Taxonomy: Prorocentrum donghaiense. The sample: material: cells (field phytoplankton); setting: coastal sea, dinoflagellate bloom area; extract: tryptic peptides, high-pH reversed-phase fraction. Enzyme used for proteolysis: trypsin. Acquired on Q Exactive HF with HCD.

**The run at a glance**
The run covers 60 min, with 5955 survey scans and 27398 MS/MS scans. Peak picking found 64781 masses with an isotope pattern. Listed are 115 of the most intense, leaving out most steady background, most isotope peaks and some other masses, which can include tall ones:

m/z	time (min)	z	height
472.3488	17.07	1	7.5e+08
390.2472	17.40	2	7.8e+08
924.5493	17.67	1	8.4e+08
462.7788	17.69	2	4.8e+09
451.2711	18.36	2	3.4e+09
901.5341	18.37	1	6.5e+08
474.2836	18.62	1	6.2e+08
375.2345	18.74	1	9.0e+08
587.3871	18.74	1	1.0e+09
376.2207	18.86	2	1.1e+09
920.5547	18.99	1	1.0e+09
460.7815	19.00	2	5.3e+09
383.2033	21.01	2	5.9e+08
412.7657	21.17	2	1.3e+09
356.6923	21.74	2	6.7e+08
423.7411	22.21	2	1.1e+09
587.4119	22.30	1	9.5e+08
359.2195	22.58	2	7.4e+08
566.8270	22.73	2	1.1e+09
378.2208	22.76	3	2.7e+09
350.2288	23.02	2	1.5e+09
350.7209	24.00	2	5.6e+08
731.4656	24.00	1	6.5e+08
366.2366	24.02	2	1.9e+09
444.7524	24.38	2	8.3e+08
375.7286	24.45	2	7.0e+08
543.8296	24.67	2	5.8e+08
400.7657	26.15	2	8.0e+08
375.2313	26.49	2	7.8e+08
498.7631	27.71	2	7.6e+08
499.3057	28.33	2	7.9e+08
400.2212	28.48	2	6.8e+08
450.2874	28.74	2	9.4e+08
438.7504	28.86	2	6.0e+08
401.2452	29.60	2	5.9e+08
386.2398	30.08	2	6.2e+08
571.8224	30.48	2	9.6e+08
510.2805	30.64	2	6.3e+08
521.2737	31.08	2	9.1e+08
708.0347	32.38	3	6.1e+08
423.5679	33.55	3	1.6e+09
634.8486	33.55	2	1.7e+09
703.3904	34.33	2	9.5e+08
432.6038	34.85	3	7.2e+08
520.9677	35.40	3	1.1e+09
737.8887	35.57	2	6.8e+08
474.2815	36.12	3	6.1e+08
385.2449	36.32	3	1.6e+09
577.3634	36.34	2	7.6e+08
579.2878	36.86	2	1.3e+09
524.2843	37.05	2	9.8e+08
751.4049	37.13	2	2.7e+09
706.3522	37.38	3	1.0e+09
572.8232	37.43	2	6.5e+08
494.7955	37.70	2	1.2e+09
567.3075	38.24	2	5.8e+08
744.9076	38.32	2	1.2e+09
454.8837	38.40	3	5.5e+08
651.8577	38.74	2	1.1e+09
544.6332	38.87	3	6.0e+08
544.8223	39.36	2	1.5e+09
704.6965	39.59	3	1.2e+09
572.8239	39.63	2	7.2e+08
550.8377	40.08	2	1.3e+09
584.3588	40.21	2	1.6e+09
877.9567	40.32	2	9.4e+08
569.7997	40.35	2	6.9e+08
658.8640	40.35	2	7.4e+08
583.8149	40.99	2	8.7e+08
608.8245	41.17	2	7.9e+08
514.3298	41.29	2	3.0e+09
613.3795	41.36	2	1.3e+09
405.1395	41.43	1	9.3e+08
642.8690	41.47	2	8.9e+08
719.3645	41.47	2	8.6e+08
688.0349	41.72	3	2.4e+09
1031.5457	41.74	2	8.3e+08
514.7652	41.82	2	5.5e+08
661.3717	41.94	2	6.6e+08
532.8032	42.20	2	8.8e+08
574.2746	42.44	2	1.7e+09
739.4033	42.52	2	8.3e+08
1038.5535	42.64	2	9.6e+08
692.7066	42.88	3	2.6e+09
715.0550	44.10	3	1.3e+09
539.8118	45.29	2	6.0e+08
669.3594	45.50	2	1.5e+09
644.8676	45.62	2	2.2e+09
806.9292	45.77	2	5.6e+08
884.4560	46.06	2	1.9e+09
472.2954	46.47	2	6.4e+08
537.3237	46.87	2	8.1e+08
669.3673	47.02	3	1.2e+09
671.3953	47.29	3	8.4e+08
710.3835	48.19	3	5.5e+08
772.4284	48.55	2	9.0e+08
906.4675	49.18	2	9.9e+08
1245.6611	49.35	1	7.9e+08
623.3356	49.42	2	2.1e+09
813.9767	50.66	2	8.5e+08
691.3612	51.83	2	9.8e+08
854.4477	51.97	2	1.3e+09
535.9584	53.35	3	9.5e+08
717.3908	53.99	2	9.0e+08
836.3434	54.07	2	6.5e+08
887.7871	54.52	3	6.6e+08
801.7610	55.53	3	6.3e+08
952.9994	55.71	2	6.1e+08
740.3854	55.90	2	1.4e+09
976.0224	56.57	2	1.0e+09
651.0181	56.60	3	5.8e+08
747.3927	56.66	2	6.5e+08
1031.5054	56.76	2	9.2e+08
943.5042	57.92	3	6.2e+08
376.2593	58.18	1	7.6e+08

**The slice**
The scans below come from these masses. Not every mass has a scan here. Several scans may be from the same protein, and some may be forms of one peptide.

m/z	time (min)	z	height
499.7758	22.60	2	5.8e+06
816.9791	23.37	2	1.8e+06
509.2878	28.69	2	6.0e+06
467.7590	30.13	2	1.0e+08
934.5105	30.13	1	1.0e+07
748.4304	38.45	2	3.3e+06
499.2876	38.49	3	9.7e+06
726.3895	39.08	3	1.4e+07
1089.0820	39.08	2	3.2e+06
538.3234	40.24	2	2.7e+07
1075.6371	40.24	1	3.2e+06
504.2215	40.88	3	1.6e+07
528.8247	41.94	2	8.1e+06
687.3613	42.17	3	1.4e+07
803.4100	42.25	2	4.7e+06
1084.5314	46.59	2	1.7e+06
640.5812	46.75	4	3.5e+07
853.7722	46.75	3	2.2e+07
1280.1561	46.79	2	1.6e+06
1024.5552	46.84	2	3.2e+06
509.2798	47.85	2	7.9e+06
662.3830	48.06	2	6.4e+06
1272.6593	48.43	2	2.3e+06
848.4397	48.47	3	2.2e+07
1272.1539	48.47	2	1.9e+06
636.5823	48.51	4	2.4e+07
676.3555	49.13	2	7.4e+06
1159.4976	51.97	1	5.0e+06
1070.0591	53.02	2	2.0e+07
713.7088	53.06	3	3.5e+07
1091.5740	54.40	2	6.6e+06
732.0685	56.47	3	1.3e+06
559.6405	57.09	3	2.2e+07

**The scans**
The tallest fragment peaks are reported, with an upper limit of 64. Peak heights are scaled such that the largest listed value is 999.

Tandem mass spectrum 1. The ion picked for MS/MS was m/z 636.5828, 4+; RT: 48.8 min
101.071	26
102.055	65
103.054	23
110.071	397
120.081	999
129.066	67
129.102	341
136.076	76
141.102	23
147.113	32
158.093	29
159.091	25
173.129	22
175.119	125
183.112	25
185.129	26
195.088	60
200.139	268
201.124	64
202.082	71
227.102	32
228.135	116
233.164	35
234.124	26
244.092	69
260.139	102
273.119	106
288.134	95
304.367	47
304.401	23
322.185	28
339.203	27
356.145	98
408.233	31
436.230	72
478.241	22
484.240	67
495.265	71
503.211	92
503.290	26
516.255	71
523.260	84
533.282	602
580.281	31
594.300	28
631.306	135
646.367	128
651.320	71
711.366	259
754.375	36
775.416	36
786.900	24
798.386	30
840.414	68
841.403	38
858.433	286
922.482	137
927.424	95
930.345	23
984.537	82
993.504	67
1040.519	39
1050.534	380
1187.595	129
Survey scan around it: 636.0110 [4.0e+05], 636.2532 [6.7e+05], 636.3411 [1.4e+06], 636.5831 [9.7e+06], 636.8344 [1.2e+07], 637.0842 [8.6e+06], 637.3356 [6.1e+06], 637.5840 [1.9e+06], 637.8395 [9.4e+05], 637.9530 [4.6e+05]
Ion assignments:
175.119	y(1)+
322.185	y(2)+
436.230	y(3)+
533.282	y(4)+
646.367	y(5)+
775.416	y(6)+
922.482	y(7)+
993.504	y(8)+
1050.534	y(9)+
1187.595	y(10)+
594.300	y(10)++
786.900	y(15)++
228.135	b(2)+
711.366	b(6)+
858.433	b(7)+
158.093	y(1)-NH3+
516.255	y(4)-NH3+
339.203	b(3)-NH3+
840.414	b(7)-H2O+
841.403	b(7)-NH3+
200.139	a(2)+
101.071	GA-CO internal
129.066	GA internal
173.129	IS-CO internal
183.112	IS-H2O internal
185.129	AL internal
195.088	HG internal
201.124	IS internal
202.082	SGG internal
227.102	PE internal
273.119	SGGA internal
356.145	PEE internal
484.240	KPEE internal
503.211	PEEF internal
102.055	imm E
110.071	imm H
120.081	imm F
Proposed peptides:
  NIKPEEFISGGALHGAFEIPNFR [99%]
From: Uncharacterized protein (PCOR1329_LOCUS11967, A0ABN9QKM5, Prorocentrum cordatum)

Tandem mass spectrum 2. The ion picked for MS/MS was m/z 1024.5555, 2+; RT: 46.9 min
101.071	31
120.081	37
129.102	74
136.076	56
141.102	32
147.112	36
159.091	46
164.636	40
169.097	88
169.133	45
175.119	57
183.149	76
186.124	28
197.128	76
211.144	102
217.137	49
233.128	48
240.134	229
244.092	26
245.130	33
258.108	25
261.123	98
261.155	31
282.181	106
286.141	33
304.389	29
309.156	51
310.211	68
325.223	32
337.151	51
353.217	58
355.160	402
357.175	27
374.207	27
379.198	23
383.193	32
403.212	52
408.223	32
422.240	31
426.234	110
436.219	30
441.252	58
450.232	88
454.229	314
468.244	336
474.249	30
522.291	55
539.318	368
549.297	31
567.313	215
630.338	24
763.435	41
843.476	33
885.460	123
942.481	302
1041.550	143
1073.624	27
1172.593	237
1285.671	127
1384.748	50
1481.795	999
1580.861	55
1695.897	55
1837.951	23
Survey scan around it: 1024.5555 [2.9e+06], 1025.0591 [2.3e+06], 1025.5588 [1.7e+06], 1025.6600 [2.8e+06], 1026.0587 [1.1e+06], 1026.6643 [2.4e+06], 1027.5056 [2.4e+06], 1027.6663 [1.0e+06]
Ion assignments: no ion series assigned
Proposed peptides: none found

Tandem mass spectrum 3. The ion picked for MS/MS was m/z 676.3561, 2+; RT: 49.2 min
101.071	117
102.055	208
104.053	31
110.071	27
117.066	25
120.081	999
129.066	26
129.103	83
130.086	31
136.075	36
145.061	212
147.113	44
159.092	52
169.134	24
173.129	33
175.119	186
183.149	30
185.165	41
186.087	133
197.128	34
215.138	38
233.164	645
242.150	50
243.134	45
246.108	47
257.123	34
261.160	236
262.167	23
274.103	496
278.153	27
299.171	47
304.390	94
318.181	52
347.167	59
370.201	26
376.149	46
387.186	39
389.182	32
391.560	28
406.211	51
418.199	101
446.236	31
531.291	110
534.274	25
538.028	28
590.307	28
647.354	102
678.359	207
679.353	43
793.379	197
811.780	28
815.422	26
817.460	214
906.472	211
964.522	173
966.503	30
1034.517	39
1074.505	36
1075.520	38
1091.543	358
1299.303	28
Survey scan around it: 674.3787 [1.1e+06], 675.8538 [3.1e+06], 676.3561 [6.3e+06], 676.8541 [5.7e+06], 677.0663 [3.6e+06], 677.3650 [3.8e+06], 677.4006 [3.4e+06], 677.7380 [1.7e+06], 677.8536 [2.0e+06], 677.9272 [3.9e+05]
Ion assignments:
175.119	y(1)+
347.167	y(3)+
418.199	y(4)+
531.291	y(5)+
678.359	y(6)+
793.379	y(7)+
906.472	y(8)+
1034.517	y(9)+
1091.543	y(10)+
261.160	b(2)+
318.181	b(3)+
446.236	b(4)+
1074.505	y(10)-NH3+
233.164	a(2)+
129.066	AG internal
186.087	GQ internal
242.150	QL internal
299.171	LGQ internal
101.071	imm Q
120.081	imm F
Proposed peptides:
  FLGQLDFLAGDR [99%]
From: STAS domain-containing protein (PCOR1329_LOCUS70134, A0ABN9WVK2, Prorocentrum cordatum)

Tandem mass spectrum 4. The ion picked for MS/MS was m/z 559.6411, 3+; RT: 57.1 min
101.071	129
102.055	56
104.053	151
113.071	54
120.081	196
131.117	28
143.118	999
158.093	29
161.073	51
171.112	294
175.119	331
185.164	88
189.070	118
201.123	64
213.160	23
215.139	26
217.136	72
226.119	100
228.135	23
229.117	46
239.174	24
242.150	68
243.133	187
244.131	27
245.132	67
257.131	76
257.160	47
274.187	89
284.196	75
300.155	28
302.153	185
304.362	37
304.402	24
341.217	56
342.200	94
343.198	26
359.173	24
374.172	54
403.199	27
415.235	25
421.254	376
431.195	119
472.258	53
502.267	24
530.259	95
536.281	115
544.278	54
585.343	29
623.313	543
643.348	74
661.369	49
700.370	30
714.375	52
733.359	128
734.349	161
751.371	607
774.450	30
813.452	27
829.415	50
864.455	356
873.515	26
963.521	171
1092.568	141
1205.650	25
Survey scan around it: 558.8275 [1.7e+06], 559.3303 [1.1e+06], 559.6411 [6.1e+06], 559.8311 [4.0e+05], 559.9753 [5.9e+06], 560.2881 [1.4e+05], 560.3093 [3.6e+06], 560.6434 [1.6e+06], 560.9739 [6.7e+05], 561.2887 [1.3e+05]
Ion assignments:
175.119	y(1)+
751.371	y(6)+
864.455	y(7)+
963.521	y(8)+
1092.568	y(9)+
1205.650	y(10)+
341.217	b(4)+
472.258	b(5)+
585.343	b(6)+
714.375	b(7)+
813.452	b(8)+
158.093	y(1)-NH3+
733.359	y(6)-H2O+
734.349	y(6)-NH3+
284.196	VLA internal
342.200	LEV internal
374.172	MLE internal
415.235	VLAM internal
102.055	imm E
104.053	imm M
120.081	imm F
Proposed peptides:
  GVLAMLEVIRSDFAR [95%]
From: RRM domain-containing protein (PCOR1329_LOCUS37341, A0ABN9TAY4, Prorocentrum cordatum)

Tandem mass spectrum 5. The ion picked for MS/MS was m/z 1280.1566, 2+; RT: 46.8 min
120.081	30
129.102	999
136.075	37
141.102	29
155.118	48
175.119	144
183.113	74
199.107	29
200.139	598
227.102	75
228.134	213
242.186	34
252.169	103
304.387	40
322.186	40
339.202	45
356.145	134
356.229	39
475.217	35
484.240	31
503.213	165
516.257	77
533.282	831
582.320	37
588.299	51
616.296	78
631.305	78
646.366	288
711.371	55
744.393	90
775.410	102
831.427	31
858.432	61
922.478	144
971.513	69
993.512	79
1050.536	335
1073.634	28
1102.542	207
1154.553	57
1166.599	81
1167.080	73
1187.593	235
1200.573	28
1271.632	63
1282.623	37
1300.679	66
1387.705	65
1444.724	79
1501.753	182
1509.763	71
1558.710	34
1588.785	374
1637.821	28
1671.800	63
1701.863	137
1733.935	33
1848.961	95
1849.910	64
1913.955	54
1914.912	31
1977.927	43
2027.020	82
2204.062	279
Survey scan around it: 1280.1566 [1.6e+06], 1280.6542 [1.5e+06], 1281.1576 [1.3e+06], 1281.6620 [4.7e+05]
Ion assignments: no ion series assigned
Proposed peptides: unassigned

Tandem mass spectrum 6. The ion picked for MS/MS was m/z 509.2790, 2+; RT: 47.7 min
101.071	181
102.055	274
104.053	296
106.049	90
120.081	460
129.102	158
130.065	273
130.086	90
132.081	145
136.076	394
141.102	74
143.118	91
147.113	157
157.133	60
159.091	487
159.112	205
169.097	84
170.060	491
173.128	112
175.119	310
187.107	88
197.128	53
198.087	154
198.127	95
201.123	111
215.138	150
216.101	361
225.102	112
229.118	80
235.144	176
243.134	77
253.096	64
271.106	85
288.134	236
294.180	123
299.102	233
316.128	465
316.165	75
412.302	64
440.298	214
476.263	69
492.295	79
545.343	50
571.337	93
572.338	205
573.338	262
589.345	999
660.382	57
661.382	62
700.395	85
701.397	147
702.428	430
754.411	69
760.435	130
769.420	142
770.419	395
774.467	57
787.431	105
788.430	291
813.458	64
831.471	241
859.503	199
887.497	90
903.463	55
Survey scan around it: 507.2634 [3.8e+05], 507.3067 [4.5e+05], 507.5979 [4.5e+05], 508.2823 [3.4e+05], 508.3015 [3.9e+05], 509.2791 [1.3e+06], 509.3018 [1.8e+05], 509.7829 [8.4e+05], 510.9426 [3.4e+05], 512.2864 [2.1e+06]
Ion assignments:
175.119	y(1)+
492.295	y(4)+
589.345	y(5)+
702.428	y(6)+
831.471	y(7)+
316.128	b(2)+
813.458	y(7)-H2O+
288.134	a(2)+
316.165	PAF internal
102.055	imm E
120.081	imm F
159.091	imm W
Proposed peptides:
  WELPAFVR [98%]
From: Peptidase M16 C-terminal domain-containing protein (PCOR1329_LOCUS49299, A0ABN9UKN8, Prorocentrum cordatum)

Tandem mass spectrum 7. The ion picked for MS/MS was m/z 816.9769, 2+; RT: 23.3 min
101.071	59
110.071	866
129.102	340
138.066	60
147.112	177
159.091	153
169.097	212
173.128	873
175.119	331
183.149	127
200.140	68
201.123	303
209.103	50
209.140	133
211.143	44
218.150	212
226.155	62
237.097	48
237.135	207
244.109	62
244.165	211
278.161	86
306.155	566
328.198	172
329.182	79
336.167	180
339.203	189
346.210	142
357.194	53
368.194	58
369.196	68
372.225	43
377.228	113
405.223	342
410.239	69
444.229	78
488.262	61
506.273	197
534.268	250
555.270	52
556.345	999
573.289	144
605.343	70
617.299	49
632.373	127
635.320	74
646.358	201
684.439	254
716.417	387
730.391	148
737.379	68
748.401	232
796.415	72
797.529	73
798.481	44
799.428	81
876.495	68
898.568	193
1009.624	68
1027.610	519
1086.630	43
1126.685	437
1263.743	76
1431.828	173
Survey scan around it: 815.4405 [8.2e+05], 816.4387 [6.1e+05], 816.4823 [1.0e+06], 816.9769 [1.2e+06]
Ion assignments:
147.112	y(1)+
218.150	y(2)+
346.210	y(3)+
556.345	y(5)+
684.439	y(6)+
797.529	y(7)+
898.568	y(8)+
1027.610	y(9)+
1126.685	y(10)+
1263.743	y(11)+
632.373	y(11)++
1431.828	y(13)+
716.417	y(13)++
201.123	b(2)+
506.273	b(5)+
605.343	b(6)+
129.102	y(1)-H2O+
200.140	y(2)-H2O+
328.198	y(3)-H2O+
329.182	y(3)-NH3+
488.262	b(5)-H2O+
173.128	a(2)+
169.097	PA internal
183.149	PL-CO internal
209.103	AH internal
209.140	HV-CO internal
211.143	PL internal
226.155	KP internal
237.135	HV internal
306.155	PAH internal
339.203	PLQ internal
405.223	VPAH internal
410.239	PLQA internal
534.268	PAHVE internal
101.071	imm Q
110.071	imm H
Proposed peptides:
  TVPAHVETLKPLQAK as its M+1 isotope [99%]
From: EF-hand domain-containing protein (PCOR1329_LOCUS46359, A0ABN9U967, Prorocentrum cordatum)

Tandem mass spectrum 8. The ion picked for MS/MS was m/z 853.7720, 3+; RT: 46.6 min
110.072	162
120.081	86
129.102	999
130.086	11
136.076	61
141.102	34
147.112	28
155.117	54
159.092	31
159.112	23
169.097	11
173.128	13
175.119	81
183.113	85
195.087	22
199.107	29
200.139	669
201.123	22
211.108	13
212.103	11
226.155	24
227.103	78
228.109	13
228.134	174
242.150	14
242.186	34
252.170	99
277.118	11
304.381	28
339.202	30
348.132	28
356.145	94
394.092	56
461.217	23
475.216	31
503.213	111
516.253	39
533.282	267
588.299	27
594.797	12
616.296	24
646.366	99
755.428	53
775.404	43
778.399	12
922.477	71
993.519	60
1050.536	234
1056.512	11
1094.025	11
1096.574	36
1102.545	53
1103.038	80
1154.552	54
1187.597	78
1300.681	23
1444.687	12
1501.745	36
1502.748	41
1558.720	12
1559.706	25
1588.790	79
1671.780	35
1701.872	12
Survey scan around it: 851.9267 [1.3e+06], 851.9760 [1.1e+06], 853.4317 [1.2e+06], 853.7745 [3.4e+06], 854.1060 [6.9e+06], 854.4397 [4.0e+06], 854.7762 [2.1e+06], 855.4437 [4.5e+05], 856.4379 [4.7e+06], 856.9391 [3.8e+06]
Ion assignments: no ion series assigned
Proposed peptides: none found

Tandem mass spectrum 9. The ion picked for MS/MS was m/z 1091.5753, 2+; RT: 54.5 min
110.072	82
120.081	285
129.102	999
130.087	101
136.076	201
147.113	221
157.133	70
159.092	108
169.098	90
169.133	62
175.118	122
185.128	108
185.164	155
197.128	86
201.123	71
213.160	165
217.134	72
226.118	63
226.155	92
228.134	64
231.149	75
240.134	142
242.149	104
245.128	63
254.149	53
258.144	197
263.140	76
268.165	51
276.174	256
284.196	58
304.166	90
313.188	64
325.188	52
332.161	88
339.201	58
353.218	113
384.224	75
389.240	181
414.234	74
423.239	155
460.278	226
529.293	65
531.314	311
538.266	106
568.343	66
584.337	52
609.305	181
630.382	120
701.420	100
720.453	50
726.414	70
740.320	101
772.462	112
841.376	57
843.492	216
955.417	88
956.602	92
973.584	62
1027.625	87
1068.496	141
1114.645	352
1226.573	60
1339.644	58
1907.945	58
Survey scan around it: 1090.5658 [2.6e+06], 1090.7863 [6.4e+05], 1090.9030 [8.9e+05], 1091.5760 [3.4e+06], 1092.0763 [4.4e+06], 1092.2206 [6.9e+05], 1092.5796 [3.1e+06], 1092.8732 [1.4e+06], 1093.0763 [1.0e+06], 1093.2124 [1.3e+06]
Ion assignments:
147.113	y(1)+
389.240	y(3)+
460.278	y(4)+
531.314	y(5)+
630.382	y(6)+
701.420	y(7)+
772.462	y(8)+
843.492	y(9)+
1027.625	y(11)+
1114.645	y(12)+
276.174	b(2)+
423.239	b(3)+
538.266	b(4)+
740.320	b(6)+
841.376	b(7)+
955.417	b(8)+
1068.496	b(9)+
1226.573	b(11)+
1339.644	b(12)+
129.102	y(1)-H2O+
130.087	y(1)-NH3+
258.144	y(2)-H2O+
157.133	AI-CO internal
185.128	AI internal
201.123	IS internal
228.134	NI internal
242.149	AAV internal
313.188	AAAV internal
120.081	imm F
Proposed peptides:
  FKFDSDTNISAIAAAVAAIEK [75%]

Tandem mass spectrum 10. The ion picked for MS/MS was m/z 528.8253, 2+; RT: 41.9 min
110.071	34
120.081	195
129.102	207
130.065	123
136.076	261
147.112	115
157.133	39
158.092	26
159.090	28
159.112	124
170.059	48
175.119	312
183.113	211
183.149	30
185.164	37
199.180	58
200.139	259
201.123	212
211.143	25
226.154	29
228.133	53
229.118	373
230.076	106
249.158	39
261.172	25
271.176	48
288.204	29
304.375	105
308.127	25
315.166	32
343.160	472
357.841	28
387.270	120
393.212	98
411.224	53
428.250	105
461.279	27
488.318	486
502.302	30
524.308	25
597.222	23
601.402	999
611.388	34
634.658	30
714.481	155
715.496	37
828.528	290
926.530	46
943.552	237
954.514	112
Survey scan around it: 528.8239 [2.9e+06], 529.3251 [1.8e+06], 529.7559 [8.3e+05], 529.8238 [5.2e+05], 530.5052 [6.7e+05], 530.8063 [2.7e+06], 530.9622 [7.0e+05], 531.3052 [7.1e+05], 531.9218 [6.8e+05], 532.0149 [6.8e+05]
Ion assignments:
175.119	y(1)+
288.204	y(2)+
387.270	y(3)+
488.318	y(4)+
601.402	y(5)+
714.481	y(6)+
828.528	y(7)+
943.552	y(8)+
229.118	b(2)+
343.160	b(3)+
158.092	y(1)-NH3+
271.176	y(2)-NH3+
926.530	y(8)-NH3+
201.123	a(2)+
315.166	a(3)+
200.139	NI-CO internal
228.133	NI internal
230.076	DN internal
Proposed peptides:
  LDNILTVIR [99%]
From: PCI domain-containing protein (PCOR1329_LOCUS40557, A0ABN9TNP5, Prorocentrum cordatum)

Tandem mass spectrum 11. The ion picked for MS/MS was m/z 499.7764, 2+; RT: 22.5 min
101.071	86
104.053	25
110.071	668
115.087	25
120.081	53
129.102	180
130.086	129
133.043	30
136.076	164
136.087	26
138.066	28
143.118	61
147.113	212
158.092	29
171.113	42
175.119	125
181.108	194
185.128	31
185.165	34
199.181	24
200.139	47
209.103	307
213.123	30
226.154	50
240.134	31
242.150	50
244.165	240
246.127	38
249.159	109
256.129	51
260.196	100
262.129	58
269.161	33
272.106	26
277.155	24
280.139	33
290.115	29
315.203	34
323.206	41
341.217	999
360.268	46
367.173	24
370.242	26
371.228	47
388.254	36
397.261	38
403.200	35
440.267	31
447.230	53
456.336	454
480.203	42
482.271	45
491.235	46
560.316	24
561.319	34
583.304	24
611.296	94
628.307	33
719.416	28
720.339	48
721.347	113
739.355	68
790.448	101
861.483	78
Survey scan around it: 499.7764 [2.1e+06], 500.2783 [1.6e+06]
Ion assignments:
147.113	y(1)+
260.196	y(2)+
388.254	y(3)+
719.416	y(6)+
790.448	y(7)+
861.483	y(8)+
209.103	b(2)+
280.139	b(3)+
367.173	b(4)+
611.296	b(6)+
739.355	b(7)+
129.102	y(1)-H2O+
130.086	y(1)-NH3+
370.242	y(3)-H2O+
371.228	y(3)-NH3+
262.129	b(3)-H2O+
480.203	b(5)-H2O+
721.347	b(7)-H2O+
181.108	a(2)+
583.304	a(6)+
272.106	ASM-H2O internal
290.115	ASM internal
403.200	ASML internal
101.071	imm Q
104.053	imm M
110.071	imm H
Proposed peptides:
  HAASMLQLK [99%]
From: Uncharacterized protein (PCOR1329_LOCUS50303, A0ABN9UR51, Prorocentrum cordatum)

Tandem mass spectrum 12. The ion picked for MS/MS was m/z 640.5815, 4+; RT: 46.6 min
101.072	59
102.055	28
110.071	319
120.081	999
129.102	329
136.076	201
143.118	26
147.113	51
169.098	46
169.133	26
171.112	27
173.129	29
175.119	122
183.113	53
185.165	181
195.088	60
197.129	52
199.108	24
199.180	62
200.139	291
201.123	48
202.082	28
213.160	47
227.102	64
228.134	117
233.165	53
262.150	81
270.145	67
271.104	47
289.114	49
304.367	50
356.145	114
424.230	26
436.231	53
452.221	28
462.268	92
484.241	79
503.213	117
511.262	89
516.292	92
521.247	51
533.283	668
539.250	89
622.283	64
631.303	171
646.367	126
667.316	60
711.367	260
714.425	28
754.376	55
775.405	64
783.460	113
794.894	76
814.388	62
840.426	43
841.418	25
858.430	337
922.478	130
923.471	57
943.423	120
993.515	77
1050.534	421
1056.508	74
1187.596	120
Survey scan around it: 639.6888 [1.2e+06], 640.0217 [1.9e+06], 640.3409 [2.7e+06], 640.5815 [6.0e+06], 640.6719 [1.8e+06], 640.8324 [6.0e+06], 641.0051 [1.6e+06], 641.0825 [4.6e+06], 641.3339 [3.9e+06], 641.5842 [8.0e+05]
Ion assignments:
175.119	y(1)+
436.231	y(3)+
533.283	y(4)+
646.367	y(5)+
775.405	y(6)+
922.478	y(7)+
993.515	y(8)+
1050.534	y(9)+
794.894	y(15)++
228.134	b(2)+
711.367	b(6)+
858.430	b(7)+
840.426	b(7)-H2O+
200.139	a(2)+
173.129	IS-CO internal
183.113	IS-H2O internal
199.108	PE-CO internal
201.123	IS internal
202.082	SGG internal
227.102	PE internal
356.145	PEE internal
484.241	KPEE internal
503.213	PEEF internal
102.055	imm E
110.071	imm H
120.081	imm F
Proposed peptides:
  NIKPEEFISGGALH(ox)GAFEIPNFR [30%]
From: Uncharacterized protein (PCOR1329_LOCUS11967, A0ABN9QKM5, Prorocentrum cordatum), if the peptide is right

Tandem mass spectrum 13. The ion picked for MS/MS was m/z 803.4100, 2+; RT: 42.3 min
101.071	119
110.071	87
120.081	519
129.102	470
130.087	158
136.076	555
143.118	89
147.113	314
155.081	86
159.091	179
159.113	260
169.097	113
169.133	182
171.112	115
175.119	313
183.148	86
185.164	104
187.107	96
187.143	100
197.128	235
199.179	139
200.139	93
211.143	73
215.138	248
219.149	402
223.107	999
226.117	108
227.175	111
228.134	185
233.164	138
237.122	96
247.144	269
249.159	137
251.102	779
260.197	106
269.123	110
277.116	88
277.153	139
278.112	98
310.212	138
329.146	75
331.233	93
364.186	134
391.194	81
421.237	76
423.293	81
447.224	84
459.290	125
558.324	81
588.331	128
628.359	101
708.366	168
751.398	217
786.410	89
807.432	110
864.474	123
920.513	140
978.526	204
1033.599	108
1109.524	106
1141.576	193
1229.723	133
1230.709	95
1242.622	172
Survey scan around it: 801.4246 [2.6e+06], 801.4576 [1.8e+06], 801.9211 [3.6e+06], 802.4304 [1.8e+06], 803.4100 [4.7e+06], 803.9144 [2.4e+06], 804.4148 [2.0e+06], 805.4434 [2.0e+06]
Ion assignments:
147.113	y(1)+
260.197	y(2)+
331.233	y(3)+
459.290	y(4)+
588.331	y(5)+
751.398	y(6)+
864.474	y(7)+
1242.622	y(10)+
251.102	b(2)+
364.186	b(3)+
129.102	y(1)-H2O+
130.087	y(1)-NH3+
223.107	a(2)+
329.146	EQA internal
101.071	imm Q
136.076	imm Y
Proposed peptides:
  SYLQYSLYEQALK [99%]
From: a variant or close relative of PCI domain-containing protein (PCOR1329_LOCUS37472, A0ABN9TBF3, Prorocentrum cordatum)

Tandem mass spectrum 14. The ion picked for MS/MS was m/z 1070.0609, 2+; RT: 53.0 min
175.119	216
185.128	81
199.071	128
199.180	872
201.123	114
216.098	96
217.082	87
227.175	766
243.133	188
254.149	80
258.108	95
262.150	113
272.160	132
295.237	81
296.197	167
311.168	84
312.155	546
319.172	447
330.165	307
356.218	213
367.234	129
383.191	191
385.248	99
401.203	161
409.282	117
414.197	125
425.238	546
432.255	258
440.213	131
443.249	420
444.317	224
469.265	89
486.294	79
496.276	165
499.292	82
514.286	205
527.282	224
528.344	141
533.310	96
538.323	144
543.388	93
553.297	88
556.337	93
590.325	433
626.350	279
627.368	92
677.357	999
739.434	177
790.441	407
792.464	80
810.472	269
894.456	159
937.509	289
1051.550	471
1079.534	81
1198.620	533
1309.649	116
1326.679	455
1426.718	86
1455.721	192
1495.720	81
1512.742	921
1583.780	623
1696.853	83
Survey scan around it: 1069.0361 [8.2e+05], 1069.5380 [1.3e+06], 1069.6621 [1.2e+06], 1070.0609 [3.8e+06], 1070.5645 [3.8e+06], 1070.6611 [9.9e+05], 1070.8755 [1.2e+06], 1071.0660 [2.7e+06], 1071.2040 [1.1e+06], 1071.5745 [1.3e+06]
Ion assignments:
175.119	y(1)+
262.150	y(2)+
319.172	y(3)+
432.255	y(4)+
590.325	y(6)+
677.357	y(7)+
790.441	y(8)+
937.509	y(9)+
1051.550	y(10)+
1198.620	y(11)+
1326.679	y(12)+
1455.721	y(13)+
1512.742	y(14)+
1583.780	y(15)+
1696.853	y(16)+
227.175	b(2)+
356.218	b(3)+
443.249	b(4)+
556.337	b(5)+
627.368	b(6)+
1309.649	y(12)-NH3+
1495.720	y(14)-NH3+
425.238	b(4)-H2O+
538.323	b(5)-H2O+
199.180	a(2)+
185.128	LA internal
199.071	ES-H2O internal
201.123	SL internal
217.082	ES internal
243.133	IE internal
254.149	SLA-H2O internal
258.108	EQ internal
272.160	SLA internal
312.155	IES-H2O internal
330.165	IES internal
401.203	ESLA internal
Proposed peptides:
  LIESLAGEQFNFISGTLGSR [99%]
From: Dynamin GTPase domain-containing protein (PCOR1329_LOCUS66098, A0ABN9WGH1, Prorocentrum cordatum)

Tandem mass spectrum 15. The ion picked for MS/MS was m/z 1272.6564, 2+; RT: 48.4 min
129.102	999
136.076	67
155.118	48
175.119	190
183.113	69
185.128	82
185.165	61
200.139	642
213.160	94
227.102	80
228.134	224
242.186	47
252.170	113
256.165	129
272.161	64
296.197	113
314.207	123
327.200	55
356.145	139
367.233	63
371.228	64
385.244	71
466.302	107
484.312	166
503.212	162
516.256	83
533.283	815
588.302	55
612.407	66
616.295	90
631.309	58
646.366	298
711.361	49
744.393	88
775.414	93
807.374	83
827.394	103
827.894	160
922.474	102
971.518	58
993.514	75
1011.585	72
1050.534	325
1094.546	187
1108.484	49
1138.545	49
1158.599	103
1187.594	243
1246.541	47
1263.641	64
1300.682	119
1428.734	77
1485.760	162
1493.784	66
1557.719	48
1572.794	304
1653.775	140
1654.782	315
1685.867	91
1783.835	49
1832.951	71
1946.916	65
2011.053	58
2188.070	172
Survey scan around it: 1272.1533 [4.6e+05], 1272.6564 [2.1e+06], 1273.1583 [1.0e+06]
Ion assignments:
175.119	y(1)+
533.283	y(4)+
646.366	y(5)+
775.414	y(6)+
922.474	y(7)+
993.514	y(8)+
1050.534	y(9)+
1187.594	y(10)+
1300.682	y(11)+
1428.734	y(13)+
1485.760	y(14)+
1572.794	y(15)+
1685.867	y(16)+
1832.951	y(17)+
2188.070	y(20)+
1094.546	y(20)++
1158.599	y(21)++
228.134	b(2)+
711.361	b(6)+
971.518	b(8)+
1493.784	b(14)+
2011.053	b(19)+
516.256	y(4)-NH3+
200.139	a(2)+
1263.641	prec-NH3++
185.128	AL internal
227.102	PE internal
242.186	IK internal
356.145	PEE internal
503.212	PEEF internal
616.295	PEEFI internal
Proposed peptides:
  NIKPEEFISGGALHGAFEIPNFR as its M+1 isotope [99%]
From: Uncharacterized protein (PCOR1329_LOCUS11967, A0ABN9QKM5, Prorocentrum cordatum)

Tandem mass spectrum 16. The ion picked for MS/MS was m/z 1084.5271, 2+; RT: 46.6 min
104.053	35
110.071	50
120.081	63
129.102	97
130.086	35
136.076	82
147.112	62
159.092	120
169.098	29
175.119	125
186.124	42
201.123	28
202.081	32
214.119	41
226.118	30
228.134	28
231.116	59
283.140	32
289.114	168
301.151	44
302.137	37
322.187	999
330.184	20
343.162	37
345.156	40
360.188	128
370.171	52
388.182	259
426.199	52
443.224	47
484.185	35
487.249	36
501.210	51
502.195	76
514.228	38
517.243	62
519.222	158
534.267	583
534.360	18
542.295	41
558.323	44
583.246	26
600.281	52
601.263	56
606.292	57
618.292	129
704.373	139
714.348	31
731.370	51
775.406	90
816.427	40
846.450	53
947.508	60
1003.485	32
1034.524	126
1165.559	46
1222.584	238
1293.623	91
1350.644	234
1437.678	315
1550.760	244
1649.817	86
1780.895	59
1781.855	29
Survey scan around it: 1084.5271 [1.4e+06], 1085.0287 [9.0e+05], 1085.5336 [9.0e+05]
Ion assignments:
175.119	y(1)+
322.187	y(2)+
534.267	y(4)+
704.373	y(6)+
775.406	y(7)+
846.450	y(8)+
1034.524	y(10)+
1165.559	y(11)+
1222.584	y(12)+
1293.623	y(13)+
1350.644	y(14)+
1437.678	y(15)+
1550.760	y(16)+
1649.817	y(17)+
289.114	b(3)+
388.182	b(4)+
519.222	b(5)+
618.292	b(6)+
731.370	b(7)+
1003.485	b(11)+
517.243	y(4)-NH3+
370.171	b(4)-H2O+
501.210	b(5)-H2O+
502.195	b(5)-NH3+
600.281	b(6)-H2O+
601.263	b(6)-NH3+
714.348	b(7)-NH3+
360.188	a(4)+
186.124	NV-CO internal
201.123	LS internal
202.081	SN internal
214.119	NV internal
231.116	VM internal
283.140	SNV-H2O internal
301.151	SNV internal
330.184	VMV internal
345.156	NVM internal
104.053	imm M
120.081	imm F
Proposed peptides:
  SSNVMVLSGAGMSTAAGIPDFR [99%]
From: Deacetylase sirtuin-type domain-containing protein (PCOR1329_LOCUS85750, A0ABN9YGX2, Prorocentrum cordatum)

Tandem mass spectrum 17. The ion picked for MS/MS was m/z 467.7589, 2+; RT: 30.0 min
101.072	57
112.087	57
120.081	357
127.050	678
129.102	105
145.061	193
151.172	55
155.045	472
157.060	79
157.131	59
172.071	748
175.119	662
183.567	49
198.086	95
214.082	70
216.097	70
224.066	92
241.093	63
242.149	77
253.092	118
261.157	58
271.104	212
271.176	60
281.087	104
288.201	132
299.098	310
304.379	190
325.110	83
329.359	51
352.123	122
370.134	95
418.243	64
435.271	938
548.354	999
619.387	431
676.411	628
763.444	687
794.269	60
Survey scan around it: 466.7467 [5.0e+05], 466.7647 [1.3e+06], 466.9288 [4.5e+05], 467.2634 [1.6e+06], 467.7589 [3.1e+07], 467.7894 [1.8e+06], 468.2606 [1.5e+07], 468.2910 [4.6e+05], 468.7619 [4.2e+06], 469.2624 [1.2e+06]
Ion assignments:
175.119	y(1)+
288.201	y(2)+
435.271	y(3)+
548.354	y(4)+
619.387	y(5)+
676.411	y(6)+
763.444	y(7)+
172.071	b(2)+
271.176	y(2)-NH3+
418.243	y(3)-NH3+
155.045	b(2)-NH3+
241.093	b(3)-H2O+
299.098	b(4)-NH3+
370.134	b(5)-NH3+
127.050	SG-H2O internal
145.061	SG internal
198.086	SGA-H2O internal
216.097	SGA internal
242.149	GAI internal
112.087	imm R-NH3
120.081	imm F
Proposed peptides:
  GNSGAIFLR [99%]
From: EF-hand domain-containing protein (PCOR1329_LOCUS46359, A0ABN9U967, Prorocentrum cordatum)

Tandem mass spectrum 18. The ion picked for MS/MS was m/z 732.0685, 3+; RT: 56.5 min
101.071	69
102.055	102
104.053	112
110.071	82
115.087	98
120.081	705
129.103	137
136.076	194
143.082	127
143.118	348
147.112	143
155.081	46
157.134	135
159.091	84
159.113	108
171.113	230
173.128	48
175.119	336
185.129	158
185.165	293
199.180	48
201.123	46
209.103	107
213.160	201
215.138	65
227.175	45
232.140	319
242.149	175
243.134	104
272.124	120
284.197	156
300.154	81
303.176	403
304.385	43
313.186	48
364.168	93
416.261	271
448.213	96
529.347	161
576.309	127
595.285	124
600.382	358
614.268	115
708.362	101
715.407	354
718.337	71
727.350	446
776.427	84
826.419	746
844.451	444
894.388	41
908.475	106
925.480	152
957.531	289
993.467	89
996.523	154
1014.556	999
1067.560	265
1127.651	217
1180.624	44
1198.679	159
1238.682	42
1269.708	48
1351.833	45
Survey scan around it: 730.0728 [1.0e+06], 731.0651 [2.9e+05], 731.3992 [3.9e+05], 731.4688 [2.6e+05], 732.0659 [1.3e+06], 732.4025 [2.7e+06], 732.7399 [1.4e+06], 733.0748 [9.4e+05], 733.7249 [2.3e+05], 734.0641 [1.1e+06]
Ion assignments:
175.119	y(1)+
232.140	y(2)+
303.176	y(3)+
416.261	y(4)+
529.347	y(5)+
600.382	y(6)+
715.407	y(7)+
844.451	y(8)+
957.531	y(9)+
1014.556	y(10)+
1198.679	y(12)+
1269.708	y(13)+
209.103	b(2)+
614.268	b(6)+
727.350	b(7)+
826.419	b(8)+
925.480	b(9)+
996.523	b(10)+
1067.560	b(11)+
115.087	AA-CO internal
143.082	AA internal
143.118	GL-CO internal
157.134	AL-CO internal
171.113	GL internal
185.129	AL internal
185.165	LV-CO internal
199.180	LL-CO internal
213.160	LV internal
215.138	LE-CO internal
227.175	LL internal
242.149	VAA internal
243.134	LE internal
284.197	LGL internal
300.154	GLE internal
313.186	AALG internal
102.055	imm E
110.071	imm H
136.076	imm Y
Proposed peptides:
  AHAYNGLVVAALGLEDALLAGR [99%]
From: Uncharacterized protein (PCOR1329_LOCUS62071, A0ABN9VX90, Prorocentrum cordatum)

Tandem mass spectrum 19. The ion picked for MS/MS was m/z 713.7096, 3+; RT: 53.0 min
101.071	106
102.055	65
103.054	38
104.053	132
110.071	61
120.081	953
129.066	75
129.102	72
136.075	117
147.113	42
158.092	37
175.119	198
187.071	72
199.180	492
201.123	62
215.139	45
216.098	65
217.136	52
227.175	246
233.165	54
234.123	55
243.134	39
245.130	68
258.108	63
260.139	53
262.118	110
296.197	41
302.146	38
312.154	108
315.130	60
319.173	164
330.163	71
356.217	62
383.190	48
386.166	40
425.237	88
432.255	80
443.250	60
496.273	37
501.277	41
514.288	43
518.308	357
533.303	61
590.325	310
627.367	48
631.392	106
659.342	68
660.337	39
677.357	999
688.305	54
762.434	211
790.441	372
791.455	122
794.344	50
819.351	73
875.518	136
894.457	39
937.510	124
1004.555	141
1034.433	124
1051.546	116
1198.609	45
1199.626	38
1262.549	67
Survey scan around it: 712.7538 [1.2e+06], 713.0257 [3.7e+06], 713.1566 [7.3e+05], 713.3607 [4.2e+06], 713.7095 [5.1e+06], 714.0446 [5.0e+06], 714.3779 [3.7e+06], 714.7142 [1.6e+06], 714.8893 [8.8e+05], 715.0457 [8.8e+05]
Same neutral mass as scan 14, at another charge and at about the same time. Recurring here: scan 14's y(3)+, y(4)+, y(6)+, y(7)+, y(8)+, y(9)+, y(10)+ and y(11)+.
Ion assignments:
175.119	y(1)+
319.173	y(3)+
432.255	y(4)+
533.303	y(5)+
590.325	y(6)+
677.357	y(7)+
790.441	y(8)+
937.510	y(9)+
1051.546	y(10)+
1198.609	y(11)+
227.175	b(2)+
356.217	b(3)+
443.250	b(4)+
627.367	b(6)+
158.092	y(1)-NH3+
302.146	y(3)-NH3+
659.342	y(7)-H2O+
660.337	y(7)-NH3+
425.237	b(4)-H2O+
199.180	a(2)+
129.066	AG internal
187.071	GE internal
201.123	SL internal
215.139	TL internal
234.123	FN-CO internal
243.134	IE internal
258.108	EQ internal
262.118	FN internal
312.154	IES-H2O internal
315.130	GEQ internal
330.163	IES internal
386.166	AGEQ internal
101.071	imm Q
102.055	imm E
120.081	imm F
Proposed peptides:
  LIESLAGEQFNFISGTLGSR [98%]
From: Dynamin GTPase domain-containing protein (PCOR1329_LOCUS66098, A0ABN9WGH1, Prorocentrum cordatum)

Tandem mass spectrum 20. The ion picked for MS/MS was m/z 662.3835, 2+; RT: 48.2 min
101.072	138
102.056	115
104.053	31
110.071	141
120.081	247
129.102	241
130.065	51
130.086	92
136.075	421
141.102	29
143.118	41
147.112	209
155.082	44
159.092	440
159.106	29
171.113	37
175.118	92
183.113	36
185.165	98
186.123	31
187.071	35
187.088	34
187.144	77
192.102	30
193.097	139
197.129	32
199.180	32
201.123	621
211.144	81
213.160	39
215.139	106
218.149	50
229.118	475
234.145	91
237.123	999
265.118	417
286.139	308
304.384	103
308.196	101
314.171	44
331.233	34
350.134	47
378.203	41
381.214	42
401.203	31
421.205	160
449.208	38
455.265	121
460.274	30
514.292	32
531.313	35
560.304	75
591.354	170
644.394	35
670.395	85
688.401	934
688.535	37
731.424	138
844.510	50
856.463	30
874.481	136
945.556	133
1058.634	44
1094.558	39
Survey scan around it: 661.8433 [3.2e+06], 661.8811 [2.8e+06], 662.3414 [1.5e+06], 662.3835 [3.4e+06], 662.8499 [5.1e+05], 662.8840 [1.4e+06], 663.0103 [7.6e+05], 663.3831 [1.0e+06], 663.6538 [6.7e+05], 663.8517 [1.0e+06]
Ion assignments:
147.112	y(1)+
218.149	y(2)+
331.233	y(3)+
460.274	y(4)+
531.313	y(5)+
644.394	y(6)+
731.424	y(7)+
844.510	y(8)+
945.556	y(9)+
1058.634	y(10)+
265.118	b(2)+
378.203	b(3)+
129.102	y(1)-H2O+
130.086	y(1)-NH3+
201.123	y(2)-NH3+
514.292	y(5)-NH3+
237.123	a(2)+
314.171	LAE internal
401.203	SLAE internal
102.056	imm E
136.075	imm Y
Proposed peptides:
  TYLTLSLAEIAK as its M+1 isotope [99%]
From: COP9 signalosome complex subunit 3 (PCOR1329_LOCUS30749, A0ABN9SM58, Prorocentrum cordatum)

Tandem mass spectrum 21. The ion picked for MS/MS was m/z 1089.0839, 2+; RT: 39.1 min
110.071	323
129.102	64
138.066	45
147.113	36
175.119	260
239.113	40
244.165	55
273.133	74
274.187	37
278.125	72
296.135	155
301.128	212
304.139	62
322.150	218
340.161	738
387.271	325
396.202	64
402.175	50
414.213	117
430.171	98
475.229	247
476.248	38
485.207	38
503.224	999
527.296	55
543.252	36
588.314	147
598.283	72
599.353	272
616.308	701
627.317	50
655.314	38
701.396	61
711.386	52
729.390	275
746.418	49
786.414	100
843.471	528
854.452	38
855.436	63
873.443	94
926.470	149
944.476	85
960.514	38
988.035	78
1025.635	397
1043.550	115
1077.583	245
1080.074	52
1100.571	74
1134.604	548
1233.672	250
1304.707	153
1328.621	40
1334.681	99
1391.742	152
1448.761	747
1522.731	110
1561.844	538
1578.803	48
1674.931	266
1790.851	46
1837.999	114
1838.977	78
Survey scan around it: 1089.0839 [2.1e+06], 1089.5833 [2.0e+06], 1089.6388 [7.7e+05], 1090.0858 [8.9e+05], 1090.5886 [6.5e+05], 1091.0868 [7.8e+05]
Ion assignments:
175.119	y(1)+
274.187	y(2)+
387.271	y(3)+
599.353	y(5)+
746.418	y(6)+
843.471	y(7)+
1077.583	y(9)+
1134.604	y(10)+
1233.672	y(11)+
1304.707	y(12)+
1391.742	y(13)+
1448.761	y(14)+
1561.844	y(15)+
1674.931	y(16)+
1837.999	y(17)+
988.035	y(18)++
340.161	b(3)+
503.224	b(4)+
616.308	b(5)+
729.390	b(6)+
786.414	b(7)+
873.443	b(8)+
944.476	b(9)+
1043.550	b(10)+
1100.571	b(11)+
1334.681	b(13)+
1578.803	b(15)+
322.150	b(3)-H2O+
711.386	b(6)-H2O+
855.436	b(8)-H2O+
926.470	b(9)-H2O+
475.229	a(4)+
588.314	a(5)+
701.396	a(6)+
1080.074	prec-H2O++
239.113	TH internal
273.133	HY-CO internal
301.128	HY internal
402.175	THY internal
414.213	HYI internal
527.296	HYII internal
110.071	imm H
Proposed peptides:
  TTHYIIGSAVGPHPFPDIVR [99%]
From: Tryptophan synthase (PCOR1329_LOCUS27605, A0ABN9S913, Prorocentrum cordatum)

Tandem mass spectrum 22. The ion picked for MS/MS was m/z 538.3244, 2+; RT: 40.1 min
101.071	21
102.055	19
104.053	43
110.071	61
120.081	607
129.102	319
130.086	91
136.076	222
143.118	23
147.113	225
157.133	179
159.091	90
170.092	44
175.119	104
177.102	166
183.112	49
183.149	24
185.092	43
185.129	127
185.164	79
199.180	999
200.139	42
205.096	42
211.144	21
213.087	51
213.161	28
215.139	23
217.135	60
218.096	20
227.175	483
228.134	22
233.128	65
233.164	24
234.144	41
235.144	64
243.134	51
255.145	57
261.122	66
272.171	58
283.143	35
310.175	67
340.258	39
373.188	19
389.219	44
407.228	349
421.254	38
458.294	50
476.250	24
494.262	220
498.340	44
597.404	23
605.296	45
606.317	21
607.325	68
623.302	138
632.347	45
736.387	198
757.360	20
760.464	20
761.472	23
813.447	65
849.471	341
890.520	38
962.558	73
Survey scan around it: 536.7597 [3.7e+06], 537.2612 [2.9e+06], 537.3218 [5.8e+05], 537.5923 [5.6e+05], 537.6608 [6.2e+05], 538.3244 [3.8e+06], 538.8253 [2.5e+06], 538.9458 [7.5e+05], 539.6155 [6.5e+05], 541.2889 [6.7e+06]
Ion assignments:
147.113	y(1)+
310.175	y(2)+
407.228	y(3)+
494.262	y(4)+
623.302	y(5)+
736.387	y(6)+
849.471	y(7)+
962.558	y(8)+
227.175	b(2)+
340.258	b(3)+
129.102	y(1)-H2O+
130.086	y(1)-NH3+
389.219	y(3)-H2O+
476.250	y(4)-H2O+
605.296	y(5)-H2O+
199.180	a(2)+
185.092	SP internal
215.139	LE-CO internal
233.128	PY-CO internal
243.134	LE internal
261.122	PY internal
102.055	imm E
136.076	imm Y
Proposed peptides:
  LLLLESPYK [99%]
From: isoleucine--tRNA ligase (PCOR1329_LOCUS63951, A0ABN9W8I5, Prorocentrum cordatum)

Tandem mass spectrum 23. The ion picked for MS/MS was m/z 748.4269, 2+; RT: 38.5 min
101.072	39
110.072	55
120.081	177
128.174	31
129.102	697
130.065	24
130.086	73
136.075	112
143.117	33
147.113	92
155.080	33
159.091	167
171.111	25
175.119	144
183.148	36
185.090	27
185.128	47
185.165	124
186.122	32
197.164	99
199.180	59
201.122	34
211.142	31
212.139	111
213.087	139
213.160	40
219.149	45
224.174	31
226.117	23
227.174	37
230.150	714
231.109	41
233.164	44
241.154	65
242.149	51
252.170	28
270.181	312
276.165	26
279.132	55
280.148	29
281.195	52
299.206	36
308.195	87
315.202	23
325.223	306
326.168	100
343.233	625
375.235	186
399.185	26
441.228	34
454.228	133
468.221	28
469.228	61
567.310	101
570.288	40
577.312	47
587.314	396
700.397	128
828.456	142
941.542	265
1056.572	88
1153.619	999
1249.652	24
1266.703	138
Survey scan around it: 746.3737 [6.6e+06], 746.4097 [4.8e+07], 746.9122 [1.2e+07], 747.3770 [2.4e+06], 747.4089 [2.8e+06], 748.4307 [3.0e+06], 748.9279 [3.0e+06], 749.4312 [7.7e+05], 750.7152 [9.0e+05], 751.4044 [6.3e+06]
Ion assignments:
175.119	y(1)+
276.165	y(2)+
375.235	y(3)+
587.314	y(5)+
700.397	y(6)+
828.456	y(7)+
941.542	y(8)+
1056.572	y(9)+
1153.619	y(10)+
577.312	y(10)++
1266.703	y(11)+
230.150	b(2)+
343.233	b(3)+
570.288	y(5)-NH3+
212.139	b(2)-H2O+
325.223	b(3)-H2O+
183.148	LP-CO internal
185.090	PD-CO internal
201.122	VT internal
211.142	LP internal
213.087	PD internal
242.149	LQ internal
326.168	LPD internal
454.228	PDLQ internal
567.310	PDLQI internal
101.072	imm Q
Proposed peptides:
  TKLPDLQIPDVTR [99%]
From: Large ribosomal subunit protein uL11 C-terminal domain-containing protein (PCOR1329_LOCUS31391, A0ABN9SPP0, Prorocentrum cordatum)

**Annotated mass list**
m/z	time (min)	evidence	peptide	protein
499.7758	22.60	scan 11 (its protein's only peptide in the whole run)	HAASMLQLK	Uncharacterized protein (A0ABN9UR51) (rests on one peptide)
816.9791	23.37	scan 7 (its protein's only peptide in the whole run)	TVPAHVETLKPLQAK as its M+1 isotope	EF-hand domain-containing protein (A0ABN9U967) (rests on one peptide)
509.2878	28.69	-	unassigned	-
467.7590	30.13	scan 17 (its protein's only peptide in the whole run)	GNSGAIFLR	EF-hand domain-containing protein (A0ABN9U967) (rests on one peptide)
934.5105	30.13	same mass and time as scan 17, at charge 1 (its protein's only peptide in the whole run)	GNSGAIFLR	EF-hand domain-containing protein (A0ABN9U967) (rests on one peptide)
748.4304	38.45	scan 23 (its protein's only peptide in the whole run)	TKLPDLQIPDVTR	Large ribosomal subunit protein uL11 C-terminal domain-containing protein (A0ABN9SPP0) (rests on one peptide)
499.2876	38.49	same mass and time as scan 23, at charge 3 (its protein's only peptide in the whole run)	TKLPDLQIPDVTR	Large ribosomal subunit protein uL11 C-terminal domain-containing protein (A0ABN9SPP0) (rests on one peptide)
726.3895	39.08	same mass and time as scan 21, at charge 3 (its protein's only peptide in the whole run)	TTHYIIGSAVGPHPFPDIVR	Tryptophan synthase (A0ABN9S913) (rests on one peptide)
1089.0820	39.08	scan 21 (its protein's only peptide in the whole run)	TTHYIIGSAVGPHPFPDIVR	Tryptophan synthase (A0ABN9S913) (rests on one peptide)
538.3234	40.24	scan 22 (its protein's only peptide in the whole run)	LLLLESPYK	isoleucine--tRNA ligase (A0ABN9W8I5) (rests on one peptide)
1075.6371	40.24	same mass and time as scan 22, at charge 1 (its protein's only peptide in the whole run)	LLLLESPYK	isoleucine--tRNA ligase (A0ABN9W8I5) (rests on one peptide)
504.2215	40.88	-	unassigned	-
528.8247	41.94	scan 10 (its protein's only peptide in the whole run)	LDNILTVIR	PCI domain-containing protein (A0ABN9TNP5) (rests on one peptide)
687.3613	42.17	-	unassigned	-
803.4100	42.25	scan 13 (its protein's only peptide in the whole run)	SYLQYSLYEQALK	a variant or close relative of PCI domain-containing protein (A0ABN9TBF3) (rests on one peptide)
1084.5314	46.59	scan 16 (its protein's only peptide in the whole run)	SSNVMVLSGAGMSTAAGIPDFR	Deacetylase sirtuin-type domain-containing protein (A0ABN9YGX2) (rests on one peptide)
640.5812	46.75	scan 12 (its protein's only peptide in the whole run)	NIKPEEFISGGALH(ox)GAFEIPNFR (only a guess)	Uncharacterized protein (A0ABN9QKM5), if the peptide is right (rests on one peptide)
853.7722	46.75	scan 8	unassigned	-
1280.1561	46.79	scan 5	unassigned	-
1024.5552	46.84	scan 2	unassigned	-
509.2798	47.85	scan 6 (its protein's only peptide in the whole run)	WELPAFVR	Peptidase M16 C-terminal domain-containing protein (A0ABN9UKN8) (rests on one peptide)
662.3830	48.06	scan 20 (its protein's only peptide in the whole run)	TYLTLSLAEIAK as its M+1 isotope	COP9 signalosome complex subunit 3 (A0ABN9SM58) (rests on one peptide)
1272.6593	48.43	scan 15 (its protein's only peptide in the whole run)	NIKPEEFISGGALHGAFEIPNFR as its M+1 isotope	Uncharacterized protein (A0ABN9QKM5) (rests on one peptide)
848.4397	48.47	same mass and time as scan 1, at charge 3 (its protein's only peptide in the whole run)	NIKPEEFISGGALHGAFEIPNFR	Uncharacterized protein (A0ABN9QKM5) (rests on one peptide)
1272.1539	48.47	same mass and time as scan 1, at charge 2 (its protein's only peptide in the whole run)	NIKPEEFISGGALHGAFEIPNFR	Uncharacterized protein (A0ABN9QKM5) (rests on one peptide)
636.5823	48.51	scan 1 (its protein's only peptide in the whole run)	NIKPEEFISGGALHGAFEIPNFR	Uncharacterized protein (A0ABN9QKM5) (rests on one peptide)
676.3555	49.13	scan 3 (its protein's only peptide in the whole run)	FLGQLDFLAGDR	STAS domain-containing protein (A0ABN9WVK2) (rests on one peptide)
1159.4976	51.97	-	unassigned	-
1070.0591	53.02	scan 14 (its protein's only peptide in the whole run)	LIESLAGEQFNFISGTLGSR	Dynamin GTPase domain-containing protein (A0ABN9WGH1) (rests on one peptide)
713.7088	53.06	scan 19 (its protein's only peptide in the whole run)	LIESLAGEQFNFISGTLGSR	Dynamin GTPase domain-containing protein (A0ABN9WGH1) (rests on one peptide)
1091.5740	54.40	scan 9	FKFDSDTNISAIAAAVAAIEK (uncertain)	-
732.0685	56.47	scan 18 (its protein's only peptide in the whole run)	AHAYNGLVVAALGLEDALLAGR	Uncharacterized protein (A0ABN9VX90) (rests on one peptide)
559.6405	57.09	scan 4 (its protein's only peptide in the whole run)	GVLAMLEVIRSDFAR	RRM domain-containing protein (A0ABN9TAY4) (rests on one peptide)

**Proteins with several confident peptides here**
- Scans 7 and 17: 2 peptides of EF-hand domain-containing protein (PCOR1329_LOCUS46359, A0ABN9U967, Prorocentrum cordatum). These scans cover residues 141-155 and 365-373 of its 531 residues.